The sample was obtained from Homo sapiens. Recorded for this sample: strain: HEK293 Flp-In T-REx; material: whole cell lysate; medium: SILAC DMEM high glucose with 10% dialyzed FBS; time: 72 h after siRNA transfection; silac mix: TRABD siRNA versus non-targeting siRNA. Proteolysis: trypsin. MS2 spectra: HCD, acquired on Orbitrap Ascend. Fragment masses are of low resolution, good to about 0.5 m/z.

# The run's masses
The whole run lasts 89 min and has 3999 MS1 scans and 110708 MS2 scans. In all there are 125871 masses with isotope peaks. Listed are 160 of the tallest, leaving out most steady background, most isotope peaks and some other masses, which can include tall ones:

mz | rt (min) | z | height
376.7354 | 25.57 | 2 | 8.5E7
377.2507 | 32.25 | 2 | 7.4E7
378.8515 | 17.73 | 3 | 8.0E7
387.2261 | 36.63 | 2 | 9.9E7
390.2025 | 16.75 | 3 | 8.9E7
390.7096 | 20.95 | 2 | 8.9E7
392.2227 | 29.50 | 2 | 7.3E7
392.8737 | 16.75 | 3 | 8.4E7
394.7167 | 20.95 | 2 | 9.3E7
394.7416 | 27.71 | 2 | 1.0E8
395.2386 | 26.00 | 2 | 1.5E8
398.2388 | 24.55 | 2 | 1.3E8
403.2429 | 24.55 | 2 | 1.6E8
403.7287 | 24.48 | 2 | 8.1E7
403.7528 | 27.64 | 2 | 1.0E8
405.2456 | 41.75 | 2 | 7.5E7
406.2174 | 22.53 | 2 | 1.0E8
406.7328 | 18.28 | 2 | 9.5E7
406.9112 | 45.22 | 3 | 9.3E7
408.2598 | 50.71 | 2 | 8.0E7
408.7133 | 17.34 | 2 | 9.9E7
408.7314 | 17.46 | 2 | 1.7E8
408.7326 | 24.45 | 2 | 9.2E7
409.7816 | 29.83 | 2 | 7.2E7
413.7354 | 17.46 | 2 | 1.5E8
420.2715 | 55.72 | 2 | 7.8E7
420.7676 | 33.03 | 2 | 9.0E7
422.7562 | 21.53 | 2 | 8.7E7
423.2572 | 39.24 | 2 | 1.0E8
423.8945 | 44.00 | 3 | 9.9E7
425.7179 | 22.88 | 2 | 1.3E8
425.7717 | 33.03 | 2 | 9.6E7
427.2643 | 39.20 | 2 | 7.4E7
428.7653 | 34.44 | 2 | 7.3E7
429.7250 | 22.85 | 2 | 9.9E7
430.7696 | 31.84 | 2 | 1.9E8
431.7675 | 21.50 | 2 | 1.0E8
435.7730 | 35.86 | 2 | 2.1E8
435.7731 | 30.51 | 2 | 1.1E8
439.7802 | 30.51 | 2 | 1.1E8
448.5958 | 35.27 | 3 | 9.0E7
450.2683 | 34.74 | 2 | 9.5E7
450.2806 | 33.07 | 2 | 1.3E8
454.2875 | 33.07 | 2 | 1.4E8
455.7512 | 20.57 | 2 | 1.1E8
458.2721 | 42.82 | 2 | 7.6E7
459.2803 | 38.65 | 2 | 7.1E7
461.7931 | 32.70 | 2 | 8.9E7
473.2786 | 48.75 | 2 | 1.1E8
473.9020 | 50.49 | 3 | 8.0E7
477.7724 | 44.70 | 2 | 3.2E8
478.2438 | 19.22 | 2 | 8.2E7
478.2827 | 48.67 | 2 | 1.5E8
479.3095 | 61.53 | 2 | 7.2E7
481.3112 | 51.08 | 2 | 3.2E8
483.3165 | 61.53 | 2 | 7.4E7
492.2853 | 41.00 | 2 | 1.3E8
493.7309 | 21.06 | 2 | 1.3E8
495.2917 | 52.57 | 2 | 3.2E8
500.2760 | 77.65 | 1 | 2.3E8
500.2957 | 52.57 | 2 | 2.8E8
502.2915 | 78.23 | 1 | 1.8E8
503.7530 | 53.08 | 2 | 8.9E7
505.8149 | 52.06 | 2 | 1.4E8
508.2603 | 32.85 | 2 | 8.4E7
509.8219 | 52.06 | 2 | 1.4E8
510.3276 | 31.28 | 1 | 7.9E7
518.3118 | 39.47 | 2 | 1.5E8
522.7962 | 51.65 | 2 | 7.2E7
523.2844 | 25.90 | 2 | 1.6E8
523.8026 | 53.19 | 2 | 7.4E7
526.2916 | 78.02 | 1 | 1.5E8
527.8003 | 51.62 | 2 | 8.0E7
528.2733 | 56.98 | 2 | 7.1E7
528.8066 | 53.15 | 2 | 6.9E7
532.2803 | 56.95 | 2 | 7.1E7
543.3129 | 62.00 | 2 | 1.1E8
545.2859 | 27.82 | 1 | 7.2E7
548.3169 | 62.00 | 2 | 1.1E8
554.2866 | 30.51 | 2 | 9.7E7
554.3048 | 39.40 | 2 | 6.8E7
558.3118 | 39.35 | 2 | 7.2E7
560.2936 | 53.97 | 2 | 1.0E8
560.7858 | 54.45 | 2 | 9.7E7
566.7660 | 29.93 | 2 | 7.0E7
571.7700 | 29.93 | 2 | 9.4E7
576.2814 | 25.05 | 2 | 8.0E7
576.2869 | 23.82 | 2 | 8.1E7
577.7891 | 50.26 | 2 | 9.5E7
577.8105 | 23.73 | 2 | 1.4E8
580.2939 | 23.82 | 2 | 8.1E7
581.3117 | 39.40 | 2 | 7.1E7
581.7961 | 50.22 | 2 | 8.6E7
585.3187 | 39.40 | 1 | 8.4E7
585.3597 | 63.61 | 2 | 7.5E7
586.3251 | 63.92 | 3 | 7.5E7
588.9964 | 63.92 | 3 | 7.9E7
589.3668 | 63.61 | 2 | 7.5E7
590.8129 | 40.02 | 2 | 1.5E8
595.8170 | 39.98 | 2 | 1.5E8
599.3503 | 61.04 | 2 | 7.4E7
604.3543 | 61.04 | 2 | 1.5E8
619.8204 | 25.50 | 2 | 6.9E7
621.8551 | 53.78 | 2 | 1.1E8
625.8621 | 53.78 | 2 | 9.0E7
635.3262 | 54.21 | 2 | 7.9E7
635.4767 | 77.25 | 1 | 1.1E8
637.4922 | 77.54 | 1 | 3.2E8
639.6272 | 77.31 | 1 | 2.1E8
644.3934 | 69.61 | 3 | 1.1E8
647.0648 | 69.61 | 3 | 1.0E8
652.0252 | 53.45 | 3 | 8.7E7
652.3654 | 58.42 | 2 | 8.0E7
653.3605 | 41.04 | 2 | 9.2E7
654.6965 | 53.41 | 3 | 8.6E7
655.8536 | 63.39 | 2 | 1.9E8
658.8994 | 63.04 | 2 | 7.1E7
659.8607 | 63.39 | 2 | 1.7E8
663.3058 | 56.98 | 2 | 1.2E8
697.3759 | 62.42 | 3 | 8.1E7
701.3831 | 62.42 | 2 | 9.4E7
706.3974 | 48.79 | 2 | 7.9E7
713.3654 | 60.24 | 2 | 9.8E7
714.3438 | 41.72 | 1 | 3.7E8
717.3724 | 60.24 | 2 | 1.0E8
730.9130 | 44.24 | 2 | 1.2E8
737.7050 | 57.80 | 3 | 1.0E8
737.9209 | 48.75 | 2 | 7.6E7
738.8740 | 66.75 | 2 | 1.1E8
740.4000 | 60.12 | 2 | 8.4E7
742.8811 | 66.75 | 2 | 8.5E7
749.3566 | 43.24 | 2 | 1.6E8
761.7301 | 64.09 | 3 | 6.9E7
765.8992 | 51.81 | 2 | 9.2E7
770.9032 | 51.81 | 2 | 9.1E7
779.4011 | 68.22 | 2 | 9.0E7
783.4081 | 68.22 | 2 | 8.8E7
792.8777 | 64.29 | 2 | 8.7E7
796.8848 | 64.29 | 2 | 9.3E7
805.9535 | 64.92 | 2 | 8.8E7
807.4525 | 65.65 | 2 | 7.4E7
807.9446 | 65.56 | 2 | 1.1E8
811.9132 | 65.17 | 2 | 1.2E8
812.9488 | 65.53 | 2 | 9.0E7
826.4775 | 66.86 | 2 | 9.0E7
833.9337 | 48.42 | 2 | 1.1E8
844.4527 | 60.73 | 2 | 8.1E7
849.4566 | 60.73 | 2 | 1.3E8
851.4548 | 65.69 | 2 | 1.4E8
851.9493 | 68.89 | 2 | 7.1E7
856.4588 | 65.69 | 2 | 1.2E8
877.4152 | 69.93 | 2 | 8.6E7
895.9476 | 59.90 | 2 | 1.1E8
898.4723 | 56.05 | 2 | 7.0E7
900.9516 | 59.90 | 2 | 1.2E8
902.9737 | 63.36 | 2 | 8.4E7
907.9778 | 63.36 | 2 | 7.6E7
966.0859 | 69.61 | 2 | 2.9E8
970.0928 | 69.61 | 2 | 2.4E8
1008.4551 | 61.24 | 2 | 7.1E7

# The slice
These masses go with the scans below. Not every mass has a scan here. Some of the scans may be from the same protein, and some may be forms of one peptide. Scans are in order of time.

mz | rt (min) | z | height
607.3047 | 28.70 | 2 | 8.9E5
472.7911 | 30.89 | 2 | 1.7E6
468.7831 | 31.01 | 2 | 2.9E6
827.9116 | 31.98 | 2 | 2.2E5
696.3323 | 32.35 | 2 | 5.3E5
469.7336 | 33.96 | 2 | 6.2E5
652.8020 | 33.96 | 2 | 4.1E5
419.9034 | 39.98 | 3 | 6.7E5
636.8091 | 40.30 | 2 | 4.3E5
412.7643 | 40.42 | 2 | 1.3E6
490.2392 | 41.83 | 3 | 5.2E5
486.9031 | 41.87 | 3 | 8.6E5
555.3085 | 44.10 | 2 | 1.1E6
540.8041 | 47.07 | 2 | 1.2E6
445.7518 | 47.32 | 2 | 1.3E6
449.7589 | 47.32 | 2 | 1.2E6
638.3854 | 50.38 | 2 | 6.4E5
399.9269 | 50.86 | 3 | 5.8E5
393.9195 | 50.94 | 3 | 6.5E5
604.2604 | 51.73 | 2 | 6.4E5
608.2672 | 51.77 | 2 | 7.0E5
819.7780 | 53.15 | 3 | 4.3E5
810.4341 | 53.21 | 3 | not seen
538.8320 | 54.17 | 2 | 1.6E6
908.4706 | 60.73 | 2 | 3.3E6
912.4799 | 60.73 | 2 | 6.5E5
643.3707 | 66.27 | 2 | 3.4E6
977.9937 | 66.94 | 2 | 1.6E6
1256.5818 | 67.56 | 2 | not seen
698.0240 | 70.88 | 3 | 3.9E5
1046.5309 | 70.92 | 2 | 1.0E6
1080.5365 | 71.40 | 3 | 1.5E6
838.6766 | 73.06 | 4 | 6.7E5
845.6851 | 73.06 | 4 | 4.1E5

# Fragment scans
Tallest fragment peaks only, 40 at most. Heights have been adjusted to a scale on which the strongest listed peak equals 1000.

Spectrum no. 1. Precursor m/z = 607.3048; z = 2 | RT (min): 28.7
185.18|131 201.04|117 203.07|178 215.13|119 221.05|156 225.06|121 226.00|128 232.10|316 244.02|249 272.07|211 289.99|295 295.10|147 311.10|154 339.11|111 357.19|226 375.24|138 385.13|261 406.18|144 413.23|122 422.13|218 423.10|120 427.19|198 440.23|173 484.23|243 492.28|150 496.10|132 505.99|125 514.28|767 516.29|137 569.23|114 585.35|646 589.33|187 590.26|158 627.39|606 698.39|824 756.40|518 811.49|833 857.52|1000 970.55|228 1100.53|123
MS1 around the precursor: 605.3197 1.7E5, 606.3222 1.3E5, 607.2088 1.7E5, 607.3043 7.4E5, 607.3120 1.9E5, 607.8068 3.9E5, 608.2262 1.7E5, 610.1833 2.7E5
First choice: ENLTELSGGQR[Label:13C(6)15N(4)], 99%
Fragment matches:
y8 857.52
y5 514.28
y6 627.39
y7 756.40
b2 244.02
y9 970.55
b3 357.19
y4 427.19
b4-H2O 440.23
y2-H2O 295.10
y1 185.18
b2-H2O 226.00
b5-H2O 569.23
b3-H2O 339.11

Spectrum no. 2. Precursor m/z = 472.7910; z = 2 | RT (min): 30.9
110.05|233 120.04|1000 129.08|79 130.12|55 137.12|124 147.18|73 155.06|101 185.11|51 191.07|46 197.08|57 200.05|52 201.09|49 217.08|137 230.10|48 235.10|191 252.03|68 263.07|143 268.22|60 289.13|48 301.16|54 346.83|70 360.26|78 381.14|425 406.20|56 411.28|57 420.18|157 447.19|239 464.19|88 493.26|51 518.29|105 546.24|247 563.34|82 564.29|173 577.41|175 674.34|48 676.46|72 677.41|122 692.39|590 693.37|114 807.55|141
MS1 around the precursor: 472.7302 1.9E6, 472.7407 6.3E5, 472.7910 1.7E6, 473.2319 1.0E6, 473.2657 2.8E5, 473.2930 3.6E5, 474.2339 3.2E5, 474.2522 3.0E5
First choice: HNIQALLK[Label:13C(6)15N(2)], 99%
Fragment matches:
y3 381.14
b5-H2O 546.24
b2-NH3 235.10
b5 564.29
y7 807.55
y1-H2O 137.12
b6 677.41
y1 155.06
y5-NH3 563.34
y6-NH3 676.46
b2 252.03
y2 268.22
b4 493.26

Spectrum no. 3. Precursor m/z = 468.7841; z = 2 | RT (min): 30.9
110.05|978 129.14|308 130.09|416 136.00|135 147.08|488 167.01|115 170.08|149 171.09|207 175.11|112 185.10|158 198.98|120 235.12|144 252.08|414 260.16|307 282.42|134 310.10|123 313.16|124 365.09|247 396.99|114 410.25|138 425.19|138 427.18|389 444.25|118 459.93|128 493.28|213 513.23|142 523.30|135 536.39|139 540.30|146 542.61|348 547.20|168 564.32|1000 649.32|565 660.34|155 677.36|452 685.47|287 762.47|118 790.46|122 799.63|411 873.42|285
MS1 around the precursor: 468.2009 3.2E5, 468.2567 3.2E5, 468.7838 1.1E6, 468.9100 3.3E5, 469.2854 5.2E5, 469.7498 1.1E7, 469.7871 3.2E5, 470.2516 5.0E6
Against scan 2, this peptide measures about 8.01 Da lighter. Recurring here: scan 2's b2, b4, b5 and b6. Shifted by that mass: that scan's y1 to 147.08, y2 to 260.16, y7 to 799.63.
First choice: HNIQALLK, 99%
Fragment matches:
b5 564.32
y1 147.08
b6 677.36
y1-NH3 130.09
b2 252.08
y7 799.63
y1-H2O 129.14
y2 260.16
y6 685.47
b3 365.09
b4 493.28
b5-NH3 547.20
b6-NH3 660.34
b2-NH3 235.12
parent-H2O²⁺ 459.93
b7 790.46
y4 444.25
a7 762.47

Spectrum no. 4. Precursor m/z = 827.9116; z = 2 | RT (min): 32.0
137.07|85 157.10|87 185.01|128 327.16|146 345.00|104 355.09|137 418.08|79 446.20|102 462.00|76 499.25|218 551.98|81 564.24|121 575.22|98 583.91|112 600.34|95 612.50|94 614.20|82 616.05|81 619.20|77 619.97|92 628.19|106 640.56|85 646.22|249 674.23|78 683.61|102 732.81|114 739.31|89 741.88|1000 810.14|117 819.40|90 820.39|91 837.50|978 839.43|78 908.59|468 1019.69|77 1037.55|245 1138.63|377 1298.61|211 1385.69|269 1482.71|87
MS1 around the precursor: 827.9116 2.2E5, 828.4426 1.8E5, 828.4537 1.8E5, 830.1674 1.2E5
First choice: TAPSC[Carbamidomethyl]TEAPLQGSVTK[Label:13C(6)15N(2)], 99%
Fragment matches:
y14²⁺ 741.88
y8 837.50
y9 908.59
y11 1138.63
y13 1385.69
y10 1037.55
y5 499.25
y12 1298.61
y3 355.09
y14-H2O²⁺ 732.81
b6-H2O 600.34
y8-NH3 820.39
y14 1482.71
y1-H2O 137.07
y10-H2O 1019.69

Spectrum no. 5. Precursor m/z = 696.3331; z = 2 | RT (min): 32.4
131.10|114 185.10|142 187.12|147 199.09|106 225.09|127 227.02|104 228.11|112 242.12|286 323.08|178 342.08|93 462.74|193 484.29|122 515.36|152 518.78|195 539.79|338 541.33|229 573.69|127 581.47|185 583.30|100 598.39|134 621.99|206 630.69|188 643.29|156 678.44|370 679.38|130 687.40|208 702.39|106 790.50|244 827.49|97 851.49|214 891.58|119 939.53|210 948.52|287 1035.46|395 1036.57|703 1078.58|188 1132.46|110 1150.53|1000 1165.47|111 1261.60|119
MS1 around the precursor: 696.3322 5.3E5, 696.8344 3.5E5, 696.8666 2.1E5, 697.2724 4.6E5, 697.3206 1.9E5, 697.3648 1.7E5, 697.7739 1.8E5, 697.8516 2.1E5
First choice: LQDSGTFQC[Carbamidomethyl]VAR[Label:13C(6)15N(4)], 99%
Fragment matches:
y10 1150.53
y9 1035.46
y8 948.52
b2 242.12
y6 790.50
parent-H2O²⁺ 687.40
y5 643.29
y4 515.36
y1 185.10
b2-NH3 225.09
b5-NH3 484.29
y7 891.58
y11-NH3 1261.60
y10-H2O 1132.46

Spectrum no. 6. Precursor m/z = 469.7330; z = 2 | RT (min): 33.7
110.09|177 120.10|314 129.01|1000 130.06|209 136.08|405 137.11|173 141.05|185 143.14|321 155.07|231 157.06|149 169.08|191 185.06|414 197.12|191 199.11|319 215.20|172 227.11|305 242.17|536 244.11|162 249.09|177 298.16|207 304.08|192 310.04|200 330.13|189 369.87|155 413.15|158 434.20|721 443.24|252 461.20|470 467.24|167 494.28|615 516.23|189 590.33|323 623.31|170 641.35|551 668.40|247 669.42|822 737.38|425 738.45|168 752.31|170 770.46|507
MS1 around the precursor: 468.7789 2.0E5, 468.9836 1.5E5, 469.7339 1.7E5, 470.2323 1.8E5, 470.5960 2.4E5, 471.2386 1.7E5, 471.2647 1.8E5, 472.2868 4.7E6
First choice: SNFEYLR[Label:13C(6)15N(4)], 90%
Fragment matches:
b5 641.35
y5 737.38
y1 185.06
imm(Y) 136.08
y4 590.33
imm(F) 120.10
y3-H2O 443.24
y2 298.16
b5-H2O 623.31
y5 iso1 738.45

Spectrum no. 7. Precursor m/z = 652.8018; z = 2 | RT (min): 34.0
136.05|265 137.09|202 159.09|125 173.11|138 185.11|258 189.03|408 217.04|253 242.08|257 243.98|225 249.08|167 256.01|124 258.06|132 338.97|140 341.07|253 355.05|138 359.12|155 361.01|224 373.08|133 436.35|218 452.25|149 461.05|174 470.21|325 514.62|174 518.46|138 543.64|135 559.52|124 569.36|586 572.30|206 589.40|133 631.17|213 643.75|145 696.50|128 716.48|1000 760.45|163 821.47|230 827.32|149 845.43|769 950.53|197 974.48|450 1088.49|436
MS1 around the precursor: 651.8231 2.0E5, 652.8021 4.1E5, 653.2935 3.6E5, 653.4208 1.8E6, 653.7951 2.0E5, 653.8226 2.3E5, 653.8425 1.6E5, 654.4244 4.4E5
First choice: SENEEFVEVGR[Label:13C(6)15N(4)], 99%
Fragment matches:
y6 716.48
y7 845.43
y5 569.36
y8 974.48
y9 1088.49
a2 189.03
y4 470.21
y1 185.11
y2 242.08
y3 341.07
b2 217.04
y4-H2O 452.25
parent-H2O²⁺ 643.75

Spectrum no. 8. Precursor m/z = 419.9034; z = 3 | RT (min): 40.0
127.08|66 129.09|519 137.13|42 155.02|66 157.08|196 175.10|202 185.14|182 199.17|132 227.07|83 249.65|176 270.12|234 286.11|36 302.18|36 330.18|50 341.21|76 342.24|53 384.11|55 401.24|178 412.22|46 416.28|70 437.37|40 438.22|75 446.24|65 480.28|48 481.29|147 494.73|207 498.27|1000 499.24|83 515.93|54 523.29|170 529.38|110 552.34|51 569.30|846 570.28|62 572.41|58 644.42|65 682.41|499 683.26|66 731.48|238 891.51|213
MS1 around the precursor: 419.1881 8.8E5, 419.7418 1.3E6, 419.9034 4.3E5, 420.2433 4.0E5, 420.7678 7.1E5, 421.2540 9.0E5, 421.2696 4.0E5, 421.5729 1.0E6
First choice: VLGPC[Carbamidomethyl]SDILKR, 99%
Fragment matches:
y6 731.48
b3 270.12
y7 891.51
y8²⁺ 494.73
y1 175.10
y1-H2O 157.08
a2 185.14
y9²⁺ 523.29
y4 529.38
y3 416.28
y7²⁺ 446.24
y5 644.42
y7-H2O²⁺ 437.37
y2-NH3 286.11

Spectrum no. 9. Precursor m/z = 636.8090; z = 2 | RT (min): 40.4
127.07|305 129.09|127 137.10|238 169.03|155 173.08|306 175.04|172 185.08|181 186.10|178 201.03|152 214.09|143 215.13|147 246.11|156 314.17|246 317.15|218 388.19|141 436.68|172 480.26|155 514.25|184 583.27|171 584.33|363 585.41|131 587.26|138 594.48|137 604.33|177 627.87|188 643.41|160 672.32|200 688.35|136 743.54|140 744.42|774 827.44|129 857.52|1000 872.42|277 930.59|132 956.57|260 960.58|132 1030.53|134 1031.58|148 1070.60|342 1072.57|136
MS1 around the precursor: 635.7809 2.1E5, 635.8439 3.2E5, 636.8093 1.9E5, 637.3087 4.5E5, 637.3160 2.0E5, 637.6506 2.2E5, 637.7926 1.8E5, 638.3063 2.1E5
First choice: AMNVLTEAEER[Label:13C(6)15N(4)], 99%
Fragment matches:
y7 857.52
y6 744.42
y9 1070.60
y8 956.57
y2 314.17
b3 317.15
parent-H2O²⁺ 627.87
y4 514.25
b2-H2O or y1 185.08
a2 175.04
y5 643.41
a4 388.19

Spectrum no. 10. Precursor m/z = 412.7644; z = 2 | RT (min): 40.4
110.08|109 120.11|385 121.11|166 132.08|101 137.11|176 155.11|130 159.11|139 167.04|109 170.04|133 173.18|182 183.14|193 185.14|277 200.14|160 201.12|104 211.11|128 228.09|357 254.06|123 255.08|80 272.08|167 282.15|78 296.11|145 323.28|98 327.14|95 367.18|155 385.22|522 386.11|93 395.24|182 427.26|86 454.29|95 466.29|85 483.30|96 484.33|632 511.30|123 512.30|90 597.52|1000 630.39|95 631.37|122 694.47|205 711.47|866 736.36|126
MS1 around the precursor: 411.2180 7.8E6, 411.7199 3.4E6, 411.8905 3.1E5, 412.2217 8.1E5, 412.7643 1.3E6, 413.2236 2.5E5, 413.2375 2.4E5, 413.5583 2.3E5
First choice: INLVLSR[Label:13C(6)15N(4)], 99%
Fragment matches:
y5 597.52
y6 711.47
y4 484.33
y3 385.22
b2 228.09
y1 185.14
y6-NH3 694.47
y2 272.08
a2 200.14
b2-NH3 211.11
y1-H2O 167.04
b3-H2O 323.28
y3 iso1 386.11
y4-H2O 466.29

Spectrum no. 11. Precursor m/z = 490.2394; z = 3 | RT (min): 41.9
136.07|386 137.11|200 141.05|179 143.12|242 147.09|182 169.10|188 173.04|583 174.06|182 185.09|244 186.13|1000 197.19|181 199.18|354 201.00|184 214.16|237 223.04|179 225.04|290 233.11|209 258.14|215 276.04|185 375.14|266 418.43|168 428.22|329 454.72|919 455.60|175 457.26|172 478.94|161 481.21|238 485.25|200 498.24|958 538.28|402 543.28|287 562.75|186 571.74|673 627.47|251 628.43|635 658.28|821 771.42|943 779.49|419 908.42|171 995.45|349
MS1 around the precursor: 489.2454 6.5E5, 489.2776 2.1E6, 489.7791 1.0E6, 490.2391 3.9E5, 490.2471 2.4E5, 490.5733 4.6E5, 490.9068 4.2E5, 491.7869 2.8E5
First choice: NVLFSHLDDNER[Label:13C(6)15N(4)], 99%
Fragment matches:
a2 186.13
y8²⁺ 498.24
y6 771.42
y7²⁺ 454.72
y5 658.28
y9²⁺ 571.74
y10²⁺ 628.43
y8 995.45
y3 428.22
y4 543.28
y1 185.09
b2 214.16
y9-H2O²⁺ 562.75
b2-NH3 197.19
b4-NH3 457.26
y7 908.42

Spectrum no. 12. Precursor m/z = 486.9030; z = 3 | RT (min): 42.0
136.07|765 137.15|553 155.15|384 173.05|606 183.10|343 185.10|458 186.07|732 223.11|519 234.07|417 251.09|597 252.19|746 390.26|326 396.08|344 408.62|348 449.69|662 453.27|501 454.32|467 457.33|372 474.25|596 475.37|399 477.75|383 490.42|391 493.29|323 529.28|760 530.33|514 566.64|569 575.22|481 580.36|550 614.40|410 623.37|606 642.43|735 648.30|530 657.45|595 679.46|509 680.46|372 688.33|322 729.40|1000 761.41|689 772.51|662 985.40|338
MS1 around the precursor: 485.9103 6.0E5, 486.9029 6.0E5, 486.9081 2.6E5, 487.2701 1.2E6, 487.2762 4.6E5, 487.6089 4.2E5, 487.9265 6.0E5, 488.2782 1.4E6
Relative to scan 11, the neutral mass is about 10.01 Da lighter. Shifted by that mass, divided by the ion's charge: scan 11's y5 to 648.30, y6 to 761.41, y7²⁺ to 449.69, y8 to 985.40, y8²⁺ to 493.29.
First choice: NVLFSHLDDNER, 99%
Fragment matches:
a2 186.07
y6 761.41
y7²⁺ 449.69
y10²⁺ 623.37
b4 474.25
y9²⁺ 566.64
y5 648.30
y8 985.40
y8²⁺ 493.29

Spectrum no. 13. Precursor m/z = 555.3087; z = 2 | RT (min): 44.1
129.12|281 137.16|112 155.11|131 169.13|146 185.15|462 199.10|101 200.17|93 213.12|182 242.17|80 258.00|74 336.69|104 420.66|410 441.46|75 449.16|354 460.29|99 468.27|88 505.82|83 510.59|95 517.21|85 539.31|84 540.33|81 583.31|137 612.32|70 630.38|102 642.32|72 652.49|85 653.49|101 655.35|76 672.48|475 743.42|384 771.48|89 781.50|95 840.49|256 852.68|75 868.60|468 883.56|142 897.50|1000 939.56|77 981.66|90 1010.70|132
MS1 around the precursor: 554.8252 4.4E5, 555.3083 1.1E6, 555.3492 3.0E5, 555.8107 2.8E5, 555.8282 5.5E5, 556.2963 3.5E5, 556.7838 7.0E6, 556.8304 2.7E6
Against scan 8, this peptide measures about 148.09 Da lighter. Shifted by that mass, divided by the ion's charge: scan 8's y6 to 583.31 (y5 here), y7 to 743.42 (y6 here), y8²⁺ to 420.66 (y7²⁺ here), y9²⁺ to 449.16 (y8²⁺ here).
First choice: VLGPC[Carbamidomethyl]SDILK[Label:13C(6)15N(2)], 99%
Fragment matches:
y8 897.50
a2 185.15
y7²⁺ 420.66
y6 743.42
y8²⁺ 449.16
y7 840.49
b2 213.12
y5 583.31
y9 1010.70
y1 155.11
y1-H2O 137.16
y9²⁺ 505.82
a3 242.17

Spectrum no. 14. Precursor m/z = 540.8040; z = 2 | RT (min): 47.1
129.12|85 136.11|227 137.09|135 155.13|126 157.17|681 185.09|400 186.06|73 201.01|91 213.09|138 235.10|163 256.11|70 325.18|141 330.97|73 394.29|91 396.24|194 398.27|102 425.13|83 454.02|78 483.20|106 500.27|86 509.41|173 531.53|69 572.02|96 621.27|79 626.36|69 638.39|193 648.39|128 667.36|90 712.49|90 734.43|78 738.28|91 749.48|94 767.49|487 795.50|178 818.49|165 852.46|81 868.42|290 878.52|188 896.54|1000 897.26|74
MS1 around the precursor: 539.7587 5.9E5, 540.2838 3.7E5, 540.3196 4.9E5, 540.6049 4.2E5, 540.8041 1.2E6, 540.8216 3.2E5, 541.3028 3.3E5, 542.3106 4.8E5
First choice: ALEEELAGLK[Label:13C(6)15N(2)], 99%
Fragment matches:
y8 896.54
a2 157.17
y7 767.49
b2 185.09
y4 396.24
y6 638.39
y5 509.41
y3 325.18
y1 155.13
b7-H2O 738.28
b6-H2O 667.36
b4-H2O 425.13
y6-NH3 621.27

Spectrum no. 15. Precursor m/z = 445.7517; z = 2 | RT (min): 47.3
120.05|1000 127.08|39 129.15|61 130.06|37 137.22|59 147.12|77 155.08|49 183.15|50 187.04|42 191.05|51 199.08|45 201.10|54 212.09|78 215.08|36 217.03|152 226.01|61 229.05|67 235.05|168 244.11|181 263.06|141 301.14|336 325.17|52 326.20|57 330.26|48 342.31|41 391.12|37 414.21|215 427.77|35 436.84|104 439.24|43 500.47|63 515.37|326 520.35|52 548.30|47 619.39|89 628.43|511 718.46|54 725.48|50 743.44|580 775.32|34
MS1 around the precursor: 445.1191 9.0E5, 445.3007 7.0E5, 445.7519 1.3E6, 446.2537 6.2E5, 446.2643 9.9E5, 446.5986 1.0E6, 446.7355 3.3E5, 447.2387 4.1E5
First choice: FDITIGPK, 99%
Fragment matches:
y7 743.44
y6 628.43
y3 301.14
y5 515.37
y4 414.21
y2 244.11
a2 235.05
b2 263.06
parent-H2O²⁺ 436.84
a6 619.39
y1 147.12
y1-H2O 129.15
y7-H2O 725.48

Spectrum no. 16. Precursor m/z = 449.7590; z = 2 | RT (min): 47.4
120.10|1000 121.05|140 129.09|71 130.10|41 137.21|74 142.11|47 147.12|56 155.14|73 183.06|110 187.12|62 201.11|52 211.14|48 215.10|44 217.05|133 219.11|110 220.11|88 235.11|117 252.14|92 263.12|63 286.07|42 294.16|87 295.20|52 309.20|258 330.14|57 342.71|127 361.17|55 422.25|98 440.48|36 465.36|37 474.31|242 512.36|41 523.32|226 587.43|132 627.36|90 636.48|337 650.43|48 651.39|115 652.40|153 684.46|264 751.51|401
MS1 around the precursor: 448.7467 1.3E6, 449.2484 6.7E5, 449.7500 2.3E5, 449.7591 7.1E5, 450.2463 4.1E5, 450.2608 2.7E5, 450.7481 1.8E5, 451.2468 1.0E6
Against scan 15, this peptide measures about 8.01 Da heavier. The peaks in common include that scan's b2. Moved by the same mass: scan 15's y1 to 155.14, y2 to 252.14, y3 to 309.20, y4 to 422.25, y5 to 523.32.
First choice: FDITIGPK[Label:13C(6)15N(2)], 99%
Fragment matches:
y7 751.51
y6 636.48
y3 309.20
y5 523.32
a2 235.11
y4 422.25
y2 252.14
y1-H2O 137.21
y1 155.14
b2 263.12

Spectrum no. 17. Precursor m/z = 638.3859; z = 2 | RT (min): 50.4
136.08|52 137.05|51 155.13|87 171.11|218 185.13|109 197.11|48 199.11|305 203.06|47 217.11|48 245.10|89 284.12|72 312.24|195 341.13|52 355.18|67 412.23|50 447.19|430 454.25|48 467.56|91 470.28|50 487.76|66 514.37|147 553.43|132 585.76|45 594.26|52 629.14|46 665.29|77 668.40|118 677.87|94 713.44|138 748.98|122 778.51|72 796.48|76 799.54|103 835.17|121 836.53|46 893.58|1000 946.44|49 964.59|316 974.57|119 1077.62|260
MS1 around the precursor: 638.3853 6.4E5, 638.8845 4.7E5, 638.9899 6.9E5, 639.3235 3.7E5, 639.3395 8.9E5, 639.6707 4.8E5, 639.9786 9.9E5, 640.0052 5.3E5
First choice: VVLAPQDVVVAR[Label:13C(6)15N(4)], 99%
Fragment matches:
y8 893.58
y8²⁺ 447.19
y9 964.59
b2 199.11
y10 1077.62
a2 171.11
b3 312.24
y5 553.43
y6 668.40
y1 185.13
y7 796.48
y7-H2O 778.51
a3 284.12
y9-H2O 946.44
y4 454.25

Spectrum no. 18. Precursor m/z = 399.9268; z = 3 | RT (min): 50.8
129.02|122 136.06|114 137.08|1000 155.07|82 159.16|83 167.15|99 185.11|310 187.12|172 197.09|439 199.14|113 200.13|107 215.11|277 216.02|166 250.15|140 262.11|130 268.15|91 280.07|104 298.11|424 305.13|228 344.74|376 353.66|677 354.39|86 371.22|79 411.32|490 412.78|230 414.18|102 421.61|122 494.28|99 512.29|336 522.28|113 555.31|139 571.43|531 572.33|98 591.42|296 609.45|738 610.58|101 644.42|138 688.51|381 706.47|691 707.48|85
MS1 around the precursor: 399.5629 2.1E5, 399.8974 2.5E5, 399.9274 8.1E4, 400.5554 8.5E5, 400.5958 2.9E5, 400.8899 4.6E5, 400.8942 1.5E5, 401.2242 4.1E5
First choice: ELIK[Label:13C(6)15N(2)]PPTILR[Label:13C(6)15N(4)], 99%
Fragment matches:
y5 609.45
y6 706.47
y6²⁺ 353.66
y3 411.32
y2 298.11
y4 512.29
y1 185.11
y5-H2O 591.42
a2 215.11
y5²⁺ 305.13
y5 iso1 610.58
y1-H2O 167.15
y6 iso1 707.48

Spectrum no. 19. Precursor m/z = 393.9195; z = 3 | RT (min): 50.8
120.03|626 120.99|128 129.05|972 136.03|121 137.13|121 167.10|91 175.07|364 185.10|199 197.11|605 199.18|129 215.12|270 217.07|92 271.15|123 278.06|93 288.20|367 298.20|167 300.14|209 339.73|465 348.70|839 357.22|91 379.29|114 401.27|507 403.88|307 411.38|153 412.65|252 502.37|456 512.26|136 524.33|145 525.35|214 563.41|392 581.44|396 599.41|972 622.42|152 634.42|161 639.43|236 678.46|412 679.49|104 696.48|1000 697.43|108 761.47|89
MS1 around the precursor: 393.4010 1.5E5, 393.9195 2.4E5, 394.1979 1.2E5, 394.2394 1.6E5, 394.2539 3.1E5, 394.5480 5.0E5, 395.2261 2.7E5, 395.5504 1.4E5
First choice: ELIKPPTILR, 99%
Fragment matches:
y6 696.48
y5 599.41
y6²⁺ 348.70
y3 401.27
b6²⁺ 339.73
y4 502.37
b6 678.46
b5 581.44
y2 288.20
y1 175.07
a2 215.12
y7²⁺ 412.65
y5²⁺ 300.14
y2-NH3 271.15
y6 iso1 697.43
b6 iso1 679.49
b7-H2O 761.47

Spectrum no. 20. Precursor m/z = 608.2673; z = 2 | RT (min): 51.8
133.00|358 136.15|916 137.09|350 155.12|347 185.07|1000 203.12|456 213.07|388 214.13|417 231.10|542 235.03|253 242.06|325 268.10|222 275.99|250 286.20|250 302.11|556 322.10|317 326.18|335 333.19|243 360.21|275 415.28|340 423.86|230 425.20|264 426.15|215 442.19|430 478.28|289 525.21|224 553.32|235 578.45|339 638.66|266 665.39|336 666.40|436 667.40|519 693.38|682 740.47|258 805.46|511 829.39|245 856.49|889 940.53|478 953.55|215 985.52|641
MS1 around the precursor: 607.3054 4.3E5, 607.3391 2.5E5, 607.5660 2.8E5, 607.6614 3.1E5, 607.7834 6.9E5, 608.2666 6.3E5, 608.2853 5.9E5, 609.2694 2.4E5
First choice: DDEYDYLFK[Label:13C(6)15N(2)], 99%
Fragment matches:
imm(Y) 136.15
y6 856.49
y5 693.38
y7 985.52
y2 302.11
b2 231.10
a2 203.12
b2-H2O 213.07
y1 155.12
y3 415.28
y4 578.45
b3 360.21

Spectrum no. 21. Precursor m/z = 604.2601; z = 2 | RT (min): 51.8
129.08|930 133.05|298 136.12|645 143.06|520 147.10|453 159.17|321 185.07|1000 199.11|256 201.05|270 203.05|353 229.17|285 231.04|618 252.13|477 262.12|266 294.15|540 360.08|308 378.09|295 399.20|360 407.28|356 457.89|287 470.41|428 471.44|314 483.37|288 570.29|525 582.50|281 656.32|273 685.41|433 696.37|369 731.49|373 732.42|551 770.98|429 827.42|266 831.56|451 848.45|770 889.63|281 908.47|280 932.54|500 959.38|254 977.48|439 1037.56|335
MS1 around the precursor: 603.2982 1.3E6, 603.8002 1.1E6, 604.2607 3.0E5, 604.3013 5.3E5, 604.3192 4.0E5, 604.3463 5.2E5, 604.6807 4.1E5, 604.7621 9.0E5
Compared with scan 20, this peptide measures about 8.01 Da lighter. Shared peaks include scan 20's b2 and b3. Moved by the same mass: scan 20's y1 to 147.10, y2 to 294.15, y3 to 407.28, y4 to 570.29, y5 to 685.41.
First choice: DDEYDYLFK, 99%
Fragment matches:
y1-H2O 129.08
y6 848.45
imm(Y) 136.12
b2 231.04
y2 294.15
y4 570.29
y1 147.10
y7 977.48
y5 685.41
y3 407.28
a2 203.05
b3 360.08
y7-H2O 959.38

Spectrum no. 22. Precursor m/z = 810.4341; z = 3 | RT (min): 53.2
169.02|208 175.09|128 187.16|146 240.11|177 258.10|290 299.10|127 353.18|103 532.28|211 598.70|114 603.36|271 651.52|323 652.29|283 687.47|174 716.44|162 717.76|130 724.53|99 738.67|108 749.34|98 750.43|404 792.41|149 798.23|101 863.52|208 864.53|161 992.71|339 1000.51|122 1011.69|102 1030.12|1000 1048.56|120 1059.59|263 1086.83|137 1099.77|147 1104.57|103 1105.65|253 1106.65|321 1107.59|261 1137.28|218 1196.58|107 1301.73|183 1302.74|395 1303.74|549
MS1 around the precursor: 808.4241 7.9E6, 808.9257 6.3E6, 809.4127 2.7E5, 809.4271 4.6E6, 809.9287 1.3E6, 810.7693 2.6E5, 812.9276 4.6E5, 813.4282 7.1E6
First choice: GVTIPYRPKPSSSPVIFAGGQDR, 90%
Fragment matches:
y19²⁺ 1030.12
y7 750.43
b3 258.10
y6 603.36
y10 1059.59
y21²⁺ 1137.28
y5 532.28
y8 863.52
b3-H2O 240.11
y19³⁺ 687.47
y20²⁺ 1086.83
y1 175.09
b11²⁺ 598.70
b11 1196.58
b4-H2O 353.18

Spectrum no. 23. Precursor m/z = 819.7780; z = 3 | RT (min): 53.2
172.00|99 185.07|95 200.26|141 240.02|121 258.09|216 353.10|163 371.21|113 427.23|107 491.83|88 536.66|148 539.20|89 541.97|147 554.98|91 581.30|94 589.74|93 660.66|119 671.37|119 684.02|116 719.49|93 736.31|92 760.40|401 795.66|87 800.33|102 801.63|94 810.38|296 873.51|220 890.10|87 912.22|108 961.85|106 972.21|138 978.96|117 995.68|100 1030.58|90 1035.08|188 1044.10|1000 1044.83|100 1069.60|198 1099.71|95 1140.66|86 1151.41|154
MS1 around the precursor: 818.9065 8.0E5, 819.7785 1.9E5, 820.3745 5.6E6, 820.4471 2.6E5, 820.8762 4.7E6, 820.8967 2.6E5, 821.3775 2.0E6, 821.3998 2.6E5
Against scan 22, this peptide measures about 28.03 Da heavier. The peaks in common include that scan's b3. Shifted by that mass, divided by the ion's charge: scan 22's y19²⁺ to 1044.10, y21²⁺ to 1151.41.
First choice: GVTIPYR[Label:13C(6)15N(4)]PK[Label:13C(6)15N(2)]PSSSPVIFAGGQDR[Label:13C(6)15N(4)], 99%
Fragment matches:
y19²⁺ 1044.10
y7 760.40
y8 873.51
b3 258.09
y10 1069.60
y19-H2O²⁺ 1035.08
y21²⁺ 1151.41
b3-H2O 240.02
b4 371.21
y18²⁺ 995.68
y1 185.07
b9 1030.58

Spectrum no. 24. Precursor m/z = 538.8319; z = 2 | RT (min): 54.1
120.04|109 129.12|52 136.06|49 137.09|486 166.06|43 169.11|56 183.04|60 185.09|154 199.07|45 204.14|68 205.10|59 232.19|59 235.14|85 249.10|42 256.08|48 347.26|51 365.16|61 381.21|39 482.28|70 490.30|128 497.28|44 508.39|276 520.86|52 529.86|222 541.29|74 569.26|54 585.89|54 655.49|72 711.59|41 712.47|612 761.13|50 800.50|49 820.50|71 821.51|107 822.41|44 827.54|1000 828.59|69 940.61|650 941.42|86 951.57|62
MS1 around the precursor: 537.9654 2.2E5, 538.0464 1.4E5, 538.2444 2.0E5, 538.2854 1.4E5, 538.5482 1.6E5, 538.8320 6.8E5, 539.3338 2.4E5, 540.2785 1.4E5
First choice: K[Label:13C(6)15N(2)]LDGFPLLR[Label:13C(6)15N(4)], 99%
Fragment matches:
y7 827.54
y8 940.61
y6 712.47
y4 508.39
parent-H2O²⁺ 529.86
y1 185.09
y4-H2O 490.30
imm(F) 120.04
y8 iso1 941.42
y5 655.49
y7 iso1 828.59
b3 365.16
b2-H2O 232.19
b5 569.26
b3-H2O 347.26

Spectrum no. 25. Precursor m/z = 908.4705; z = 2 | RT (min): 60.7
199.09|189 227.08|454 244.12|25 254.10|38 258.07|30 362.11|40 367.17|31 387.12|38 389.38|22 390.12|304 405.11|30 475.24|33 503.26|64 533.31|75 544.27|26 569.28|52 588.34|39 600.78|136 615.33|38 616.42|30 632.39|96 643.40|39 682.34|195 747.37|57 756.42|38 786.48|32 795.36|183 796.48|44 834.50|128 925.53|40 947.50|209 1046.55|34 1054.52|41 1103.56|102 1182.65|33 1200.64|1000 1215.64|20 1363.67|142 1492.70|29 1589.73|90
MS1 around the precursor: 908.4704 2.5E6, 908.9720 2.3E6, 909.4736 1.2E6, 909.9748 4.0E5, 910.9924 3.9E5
First choice: LLPEYPGVLSDVQEEK, 99%
Fragment matches:
y11 1200.64
b2 227.08
y8 947.50
y12²⁺ 682.34
a2 199.09
y14²⁺ 795.36
y12 1363.67
y11²⁺ 600.78
y7 834.50
y10 1103.56
y5 632.39
y14 1589.73
y4 533.31
y6 747.37
a5 588.34
y5-NH3 615.33
y3-H2O 387.12
y9 1046.55
y11-H2O 1182.65
y14-H2O²⁺ 786.48
y3 405.11
y2-H2O 258.07
y13 1492.70

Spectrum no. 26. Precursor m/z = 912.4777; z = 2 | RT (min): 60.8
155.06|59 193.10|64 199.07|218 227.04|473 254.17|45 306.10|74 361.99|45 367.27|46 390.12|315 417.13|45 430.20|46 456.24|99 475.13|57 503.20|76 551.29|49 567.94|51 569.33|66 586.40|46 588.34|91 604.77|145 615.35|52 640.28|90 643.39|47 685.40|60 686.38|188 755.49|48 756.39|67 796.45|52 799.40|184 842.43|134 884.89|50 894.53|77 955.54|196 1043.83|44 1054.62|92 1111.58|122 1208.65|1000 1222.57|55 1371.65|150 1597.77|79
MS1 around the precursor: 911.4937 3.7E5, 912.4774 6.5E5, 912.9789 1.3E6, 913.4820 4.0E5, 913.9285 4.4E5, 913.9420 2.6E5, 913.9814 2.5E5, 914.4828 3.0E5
Against scan 25, this peptide measures about 8.01 Da heavier. Recurring here: scan 25's b2. Shifted by that mass: scan 25's y5 to 640.28, y6 to 755.49, y7 to 842.43, y8 to 955.54, y9 to 1054.62.
First choice: LLPEYPGVLSDVQEEK[Label:13C(6)15N(2)], 99%
Fragment matches:
y11 1208.65
b2 227.04
a2 199.07
y8 955.54
y12²⁺ 686.38
y14²⁺ 799.40
y12 1371.65
y11²⁺ 604.77
y7 842.43
y10 1111.58
y9 1054.62
a5 588.34
y5 640.28
y14 1597.77
b3-H2O 306.10
a6 685.40
y1 155.06
y6 755.49

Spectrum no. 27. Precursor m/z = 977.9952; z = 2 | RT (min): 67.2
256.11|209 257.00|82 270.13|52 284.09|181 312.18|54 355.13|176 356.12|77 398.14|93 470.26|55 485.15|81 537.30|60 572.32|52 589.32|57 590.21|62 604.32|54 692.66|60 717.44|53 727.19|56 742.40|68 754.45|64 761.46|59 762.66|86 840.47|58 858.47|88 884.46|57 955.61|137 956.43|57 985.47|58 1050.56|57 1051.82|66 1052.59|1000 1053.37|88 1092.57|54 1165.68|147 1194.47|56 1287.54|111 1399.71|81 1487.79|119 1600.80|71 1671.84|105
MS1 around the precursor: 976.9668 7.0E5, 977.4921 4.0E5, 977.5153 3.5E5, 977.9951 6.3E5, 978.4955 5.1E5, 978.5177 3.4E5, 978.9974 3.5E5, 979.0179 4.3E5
First choice: SAPWNSFLPPPPPMPGPR[Label:13C(6)15N(4)], 90%
Fragment matches:
y10 1052.59
b3 256.11
y11 1165.68
y9 955.61
y8 858.47
y13 1399.71
y7 761.46
y8-H2O 840.47
y9 iso1 956.43

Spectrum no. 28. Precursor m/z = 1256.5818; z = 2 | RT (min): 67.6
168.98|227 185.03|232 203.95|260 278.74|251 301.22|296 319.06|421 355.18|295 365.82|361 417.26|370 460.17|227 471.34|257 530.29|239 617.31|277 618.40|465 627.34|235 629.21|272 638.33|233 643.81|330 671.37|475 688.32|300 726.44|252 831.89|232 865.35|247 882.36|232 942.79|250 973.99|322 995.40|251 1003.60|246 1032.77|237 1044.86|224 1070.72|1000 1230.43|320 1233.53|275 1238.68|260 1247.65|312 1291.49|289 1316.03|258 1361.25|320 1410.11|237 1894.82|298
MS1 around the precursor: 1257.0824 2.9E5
First choice: C[Carbamidomethyl]SAIWSEDGC[Carbamidomethyl]IYPATIASIDFK[Label:13C(6)15N(2)], 90%
Fragment matches:
y10 1070.72
y6-NH3 671.37
b5 618.40
b3 319.06
y3 417.26
parent-H2O²⁺ 1247.65
y6 688.32
y17 1894.82
b3-H2O 301.22
y5 617.31
y11 1233.53
y4 530.29

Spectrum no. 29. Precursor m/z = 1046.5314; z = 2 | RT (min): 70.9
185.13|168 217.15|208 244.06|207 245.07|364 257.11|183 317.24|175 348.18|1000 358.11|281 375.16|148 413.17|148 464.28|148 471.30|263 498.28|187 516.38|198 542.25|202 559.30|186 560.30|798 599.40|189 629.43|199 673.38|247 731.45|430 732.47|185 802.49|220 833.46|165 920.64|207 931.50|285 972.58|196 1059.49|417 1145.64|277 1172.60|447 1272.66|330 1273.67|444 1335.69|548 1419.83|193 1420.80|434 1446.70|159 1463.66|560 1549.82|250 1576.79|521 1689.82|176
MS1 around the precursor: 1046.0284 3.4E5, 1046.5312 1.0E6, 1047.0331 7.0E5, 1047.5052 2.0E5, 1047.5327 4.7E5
First choice: ASPFLLQYIQEEIPDYR[Label:13C(6)15N(4)], 99%
Fragment matches:
y2 348.18
y4 560.30
y11 1463.66
y10 1335.69
y12 1576.79
y9 1172.60
b11-NH3 1273.67
y8 1059.49
b11-H2O 1272.66
y7 931.50
y5 673.38
y6 802.49
b8 920.64
y4-H2O 542.25
b6 629.43
b5 516.38
b12 1419.83
b5-H2O 498.28
y13 1689.82
y1 185.13
y11-NH3 1446.70
a4 375.16

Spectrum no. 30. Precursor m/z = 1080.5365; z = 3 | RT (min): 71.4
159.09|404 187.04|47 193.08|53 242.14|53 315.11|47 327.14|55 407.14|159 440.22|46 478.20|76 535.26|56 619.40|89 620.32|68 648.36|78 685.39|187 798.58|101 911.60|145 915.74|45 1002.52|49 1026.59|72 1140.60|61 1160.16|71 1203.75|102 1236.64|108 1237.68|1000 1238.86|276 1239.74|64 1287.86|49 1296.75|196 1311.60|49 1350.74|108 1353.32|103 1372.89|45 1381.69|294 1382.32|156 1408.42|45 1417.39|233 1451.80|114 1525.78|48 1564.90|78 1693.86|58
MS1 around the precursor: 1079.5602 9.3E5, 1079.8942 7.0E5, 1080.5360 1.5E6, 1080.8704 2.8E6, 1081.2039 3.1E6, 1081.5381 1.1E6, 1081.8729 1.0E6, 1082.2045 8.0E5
First choice: GYWAGLDASAQTTSHELTIPNDLIGC[Carbamidomethyl]IIGR[Label:13C(6)15N(4)], 99%
Fragment matches:
y11 1237.68
imm(W) 159.09
y26²⁺ or a14 1381.69
y11 iso1 1238.86
y27²⁺ 1417.39
y24²⁺ 1296.75
y6 685.39
b3 407.14
y8 911.60
y13 1451.80
y12 1350.74
y25²⁺ 1353.32
y22²⁺ 1203.75
y7 798.58
y11²⁺ 619.40
b6 648.36
y14 1564.90
b4 478.20
y9 1026.59
y21²⁺ 1160.16
y10 1140.60
y15 1693.86
b5 535.26
a2 193.08
y2 242.14
y24-H2O²⁺ 1287.86
y27-H2O²⁺ 1408.42
y26-H2O²⁺ 1372.89

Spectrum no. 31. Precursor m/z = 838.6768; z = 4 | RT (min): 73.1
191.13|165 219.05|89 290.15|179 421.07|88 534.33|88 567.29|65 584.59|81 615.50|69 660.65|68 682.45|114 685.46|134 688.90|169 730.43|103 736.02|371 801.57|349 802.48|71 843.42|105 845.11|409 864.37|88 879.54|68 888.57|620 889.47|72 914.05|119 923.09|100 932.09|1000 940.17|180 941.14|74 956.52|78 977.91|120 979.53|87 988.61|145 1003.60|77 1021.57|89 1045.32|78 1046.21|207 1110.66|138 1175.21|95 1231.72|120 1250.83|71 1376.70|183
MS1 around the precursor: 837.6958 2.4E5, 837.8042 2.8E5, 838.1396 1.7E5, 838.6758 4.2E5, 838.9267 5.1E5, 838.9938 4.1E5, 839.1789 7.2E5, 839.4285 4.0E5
First choice: AFAMIIDKLEEDISSSMTNSTAASRPPVTLR, 99%
Fragment matches:
y18²⁺ 932.09
y17²⁺ 888.57
y16²⁺ 845.11
y14²⁺ 736.02
y15²⁺ 801.57
y20²⁺ 1046.21
b12 1376.70
y26³⁺ 940.17
b3 290.15
b12²⁺ 688.90
a2 191.13
y19²⁺ or b28³⁺ 988.61
y21²⁺ 1110.66
y13²⁺ 685.46
y23²⁺ 1231.72
y27³⁺ 977.91
y6 682.45
y18-H2O²⁺ or b26³⁺ 923.09
y22²⁺ 1175.21
y28³⁺ 1021.57
b2 219.05
y24³⁺ 864.37
b5 534.33
b4 421.07
y9-NH3 or y19-H2O²⁺ 979.53
y29³⁺ 1045.32
b9 1003.60
y17-H2O²⁺ 879.54

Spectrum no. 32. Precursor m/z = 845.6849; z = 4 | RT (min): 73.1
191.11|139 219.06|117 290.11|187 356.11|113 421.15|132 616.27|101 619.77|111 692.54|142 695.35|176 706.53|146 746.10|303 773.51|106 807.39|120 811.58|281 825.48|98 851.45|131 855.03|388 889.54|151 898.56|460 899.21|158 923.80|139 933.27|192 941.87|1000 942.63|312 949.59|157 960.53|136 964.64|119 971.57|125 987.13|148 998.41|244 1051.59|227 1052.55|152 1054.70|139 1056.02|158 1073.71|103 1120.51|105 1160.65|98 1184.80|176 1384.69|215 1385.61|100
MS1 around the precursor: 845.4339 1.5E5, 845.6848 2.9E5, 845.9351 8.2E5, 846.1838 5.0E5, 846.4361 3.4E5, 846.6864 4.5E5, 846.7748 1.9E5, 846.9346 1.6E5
Compared with scan 31, the neutral mass is about 28.03 Da heavier. Shared peaks include scan 31's b2, b3 and b4. Moved by the same mass, divided by the ion's charge: scan 31's y26³⁺ to 949.59, y29³⁺ to 1054.70.
First choice: AFAMIIDK[Label:13C(6)15N(2)]LEEDISSSMTNSTAASR[Label:13C(6)15N(4)]PPVTLR[Label:13C(6)15N(4)], 99%
Fragment matches:
y18²⁺ 941.87
b8 or y17²⁺ 898.56
y16²⁺ 855.03
y14²⁺ 746.10
y15²⁺ 811.58
y19²⁺ 998.41
b12 1384.69
b3 290.11
y13²⁺ 695.35
y20²⁺ 1056.02
y26³⁺ 949.59
y17-H2O²⁺ 889.54
y6 692.54
a2 191.11
y29³⁺ 1054.70
b4 421.15
b2 219.06
y21²⁺ 1120.51
b12 iso1 1385.61

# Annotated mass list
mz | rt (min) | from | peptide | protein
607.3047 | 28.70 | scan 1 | ENLTELSGGQR[Label:13C(6)15N(4)] | SMC2
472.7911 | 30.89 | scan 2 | HNIQALLK[Label:13C(6)15N(2)] | PRKAR1A
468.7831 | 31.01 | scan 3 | HNIQALLK | PRKAR1A
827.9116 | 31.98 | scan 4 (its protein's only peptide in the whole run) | TAPSC[Carbamidomethyl]TEAPLQGSVTK[Label:13C(6)15N(2)] | MKRN1 (rests on one peptide)
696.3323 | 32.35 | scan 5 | LQDSGTFQC[Carbamidomethyl]VAR[Label:13C(6)15N(4)] | PTK7
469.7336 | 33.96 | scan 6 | SNFEYLR[Label:13C(6)15N(4)] | CNOT10
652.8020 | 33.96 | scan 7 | SENEEFVEVGR[Label:13C(6)15N(4)] | PRKAR1A
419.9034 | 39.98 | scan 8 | VLGPC[Carbamidomethyl]SDILKR | PRKAR1A
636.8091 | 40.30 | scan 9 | AMNVLTEAEER[Label:13C(6)15N(4)] | SMC2
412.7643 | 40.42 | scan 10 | INLVLSR[Label:13C(6)15N(4)] | DHFR (or a close relative)
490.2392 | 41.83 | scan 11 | NVLFSHLDDNER[Label:13C(6)15N(4)] | PRKAR1A
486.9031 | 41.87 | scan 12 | NVLFSHLDDNER | PRKAR1A
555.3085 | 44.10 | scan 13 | VLGPC[Carbamidomethyl]SDILK[Label:13C(6)15N(2)] | PRKAR1A
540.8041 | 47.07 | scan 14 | ALEEELAGLK[Label:13C(6)15N(2)] | SMC2
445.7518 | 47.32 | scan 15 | FDITIGPK | AP3M1
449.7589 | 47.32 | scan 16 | FDITIGPK[Label:13C(6)15N(2)] | AP3M1
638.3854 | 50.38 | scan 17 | VVLAPQDVVVAR[Label:13C(6)15N(4)] | PTK7
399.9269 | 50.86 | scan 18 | ELIK[Label:13C(6)15N(2)]PPTILR[Label:13C(6)15N(4)] | AP3M1 (or a close relative)
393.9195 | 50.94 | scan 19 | ELIKPPTILR | AP3M1 (or a close relative)
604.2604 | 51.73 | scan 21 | DDEYDYLFK | RAB11B (or a close relative)
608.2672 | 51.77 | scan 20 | DDEYDYLFK[Label:13C(6)15N(2)] | RAB11B (or a close relative)
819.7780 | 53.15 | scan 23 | GVTIPYR[Label:13C(6)15N(4)]PK[Label:13C(6)15N(2)]PSSSPVIFAGGQDR[Label:13C(6)15N(4)] | PCBP2
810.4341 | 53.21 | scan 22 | GVTIPYRPKPSSSPVIFAGGQDR | PCBP2
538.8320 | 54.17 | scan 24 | K[Label:13C(6)15N(2)]LDGFPLLR[Label:13C(6)15N(4)] | SNRPA1
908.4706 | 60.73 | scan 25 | LLPEYPGVLSDVQEEK | DHFR
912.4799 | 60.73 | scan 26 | LLPEYPGVLSDVQEEK[Label:13C(6)15N(2)] | DHFR
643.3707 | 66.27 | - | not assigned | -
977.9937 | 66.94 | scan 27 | SAPWNSFLPPPPPMPGPR[Label:13C(6)15N(4)] | SMN1
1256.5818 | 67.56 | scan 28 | C[Carbamidomethyl]SAIWSEDGC[Carbamidomethyl]IYPATIASIDFK[Label:13C(6)15N(2)] | SMN1
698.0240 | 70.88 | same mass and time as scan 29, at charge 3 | ASPFLLQYIQEEIPDYR[Label:13C(6)15N(4)] | PRPSAP2
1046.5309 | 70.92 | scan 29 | ASPFLLQYIQEEIPDYR[Label:13C(6)15N(4)] | PRPSAP2
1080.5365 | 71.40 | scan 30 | GYWAGLDASAQTTSHELTIPNDLIGC[Carbamidomethyl]IIGR[Label:13C(6)15N(4)] | a variant or close relative of PCBP2
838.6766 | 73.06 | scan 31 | AFAMIIDKLEEDISSSMTNSTAASRPPVTLR | PCBP2
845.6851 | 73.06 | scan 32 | AFAMIIDK[Label:13C(6)15N(2)]LEEDISSSMTNSTAASR[Label:13C(6)15N(4)]PPVTLR[Label:13C(6)15N(4)] | PCBP2

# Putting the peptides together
- Scans 1, 9 and 14: 3 peptides of Structural maintenance of chromosomes protein 2 (SMC2, O95347). These scans cover residues 697-706, 987-997 and 1080-1090 of its 1197 residues.
- Scans 2, 3, 7, 8, 11, 12 and 13: 5 peptides of cAMP-dependent protein kinase type I-alpha regulatory subunit (PRKAR1A, P10644). These scans cover residues 25-32, 135-146, 307-317 and 358-368 of its 381 residues.
- Scans 5 and 17: 2 peptides of Inactive tyrosine-protein kinase 7 (PTK7, Q13308). These scans cover residues 93-104 and 227-238 of its 1070 residues.
- Scans 10, 25 and 26: 2 peptides of Dihydrofolate reductase (DHFR, P00374). These scans cover residues 72-78 and 159-174 of its 187 residues. 1 of the peptides could also come from a close relative.
- Scans 15, 16, 18 and 19: 2 peptides of AP-3 complex subunit mu-1 (AP3M1, Q9Y2T2). These scans cover residues 132-141 and 291-298 of its 418 residues. 1 of the peptides could also come from a close relative.
- Scans 22, 23, 30, 31 and 32: 3 peptides of Poly(rC)-binding protein 2 (PCBP2, Q15366) or of its close relatives.
- Scans 27 and 28: 2 peptides of Survival motor neuron protein (SMN1, Q16637). These scans cover residues 98-119 and 187-204 of its 294 residues.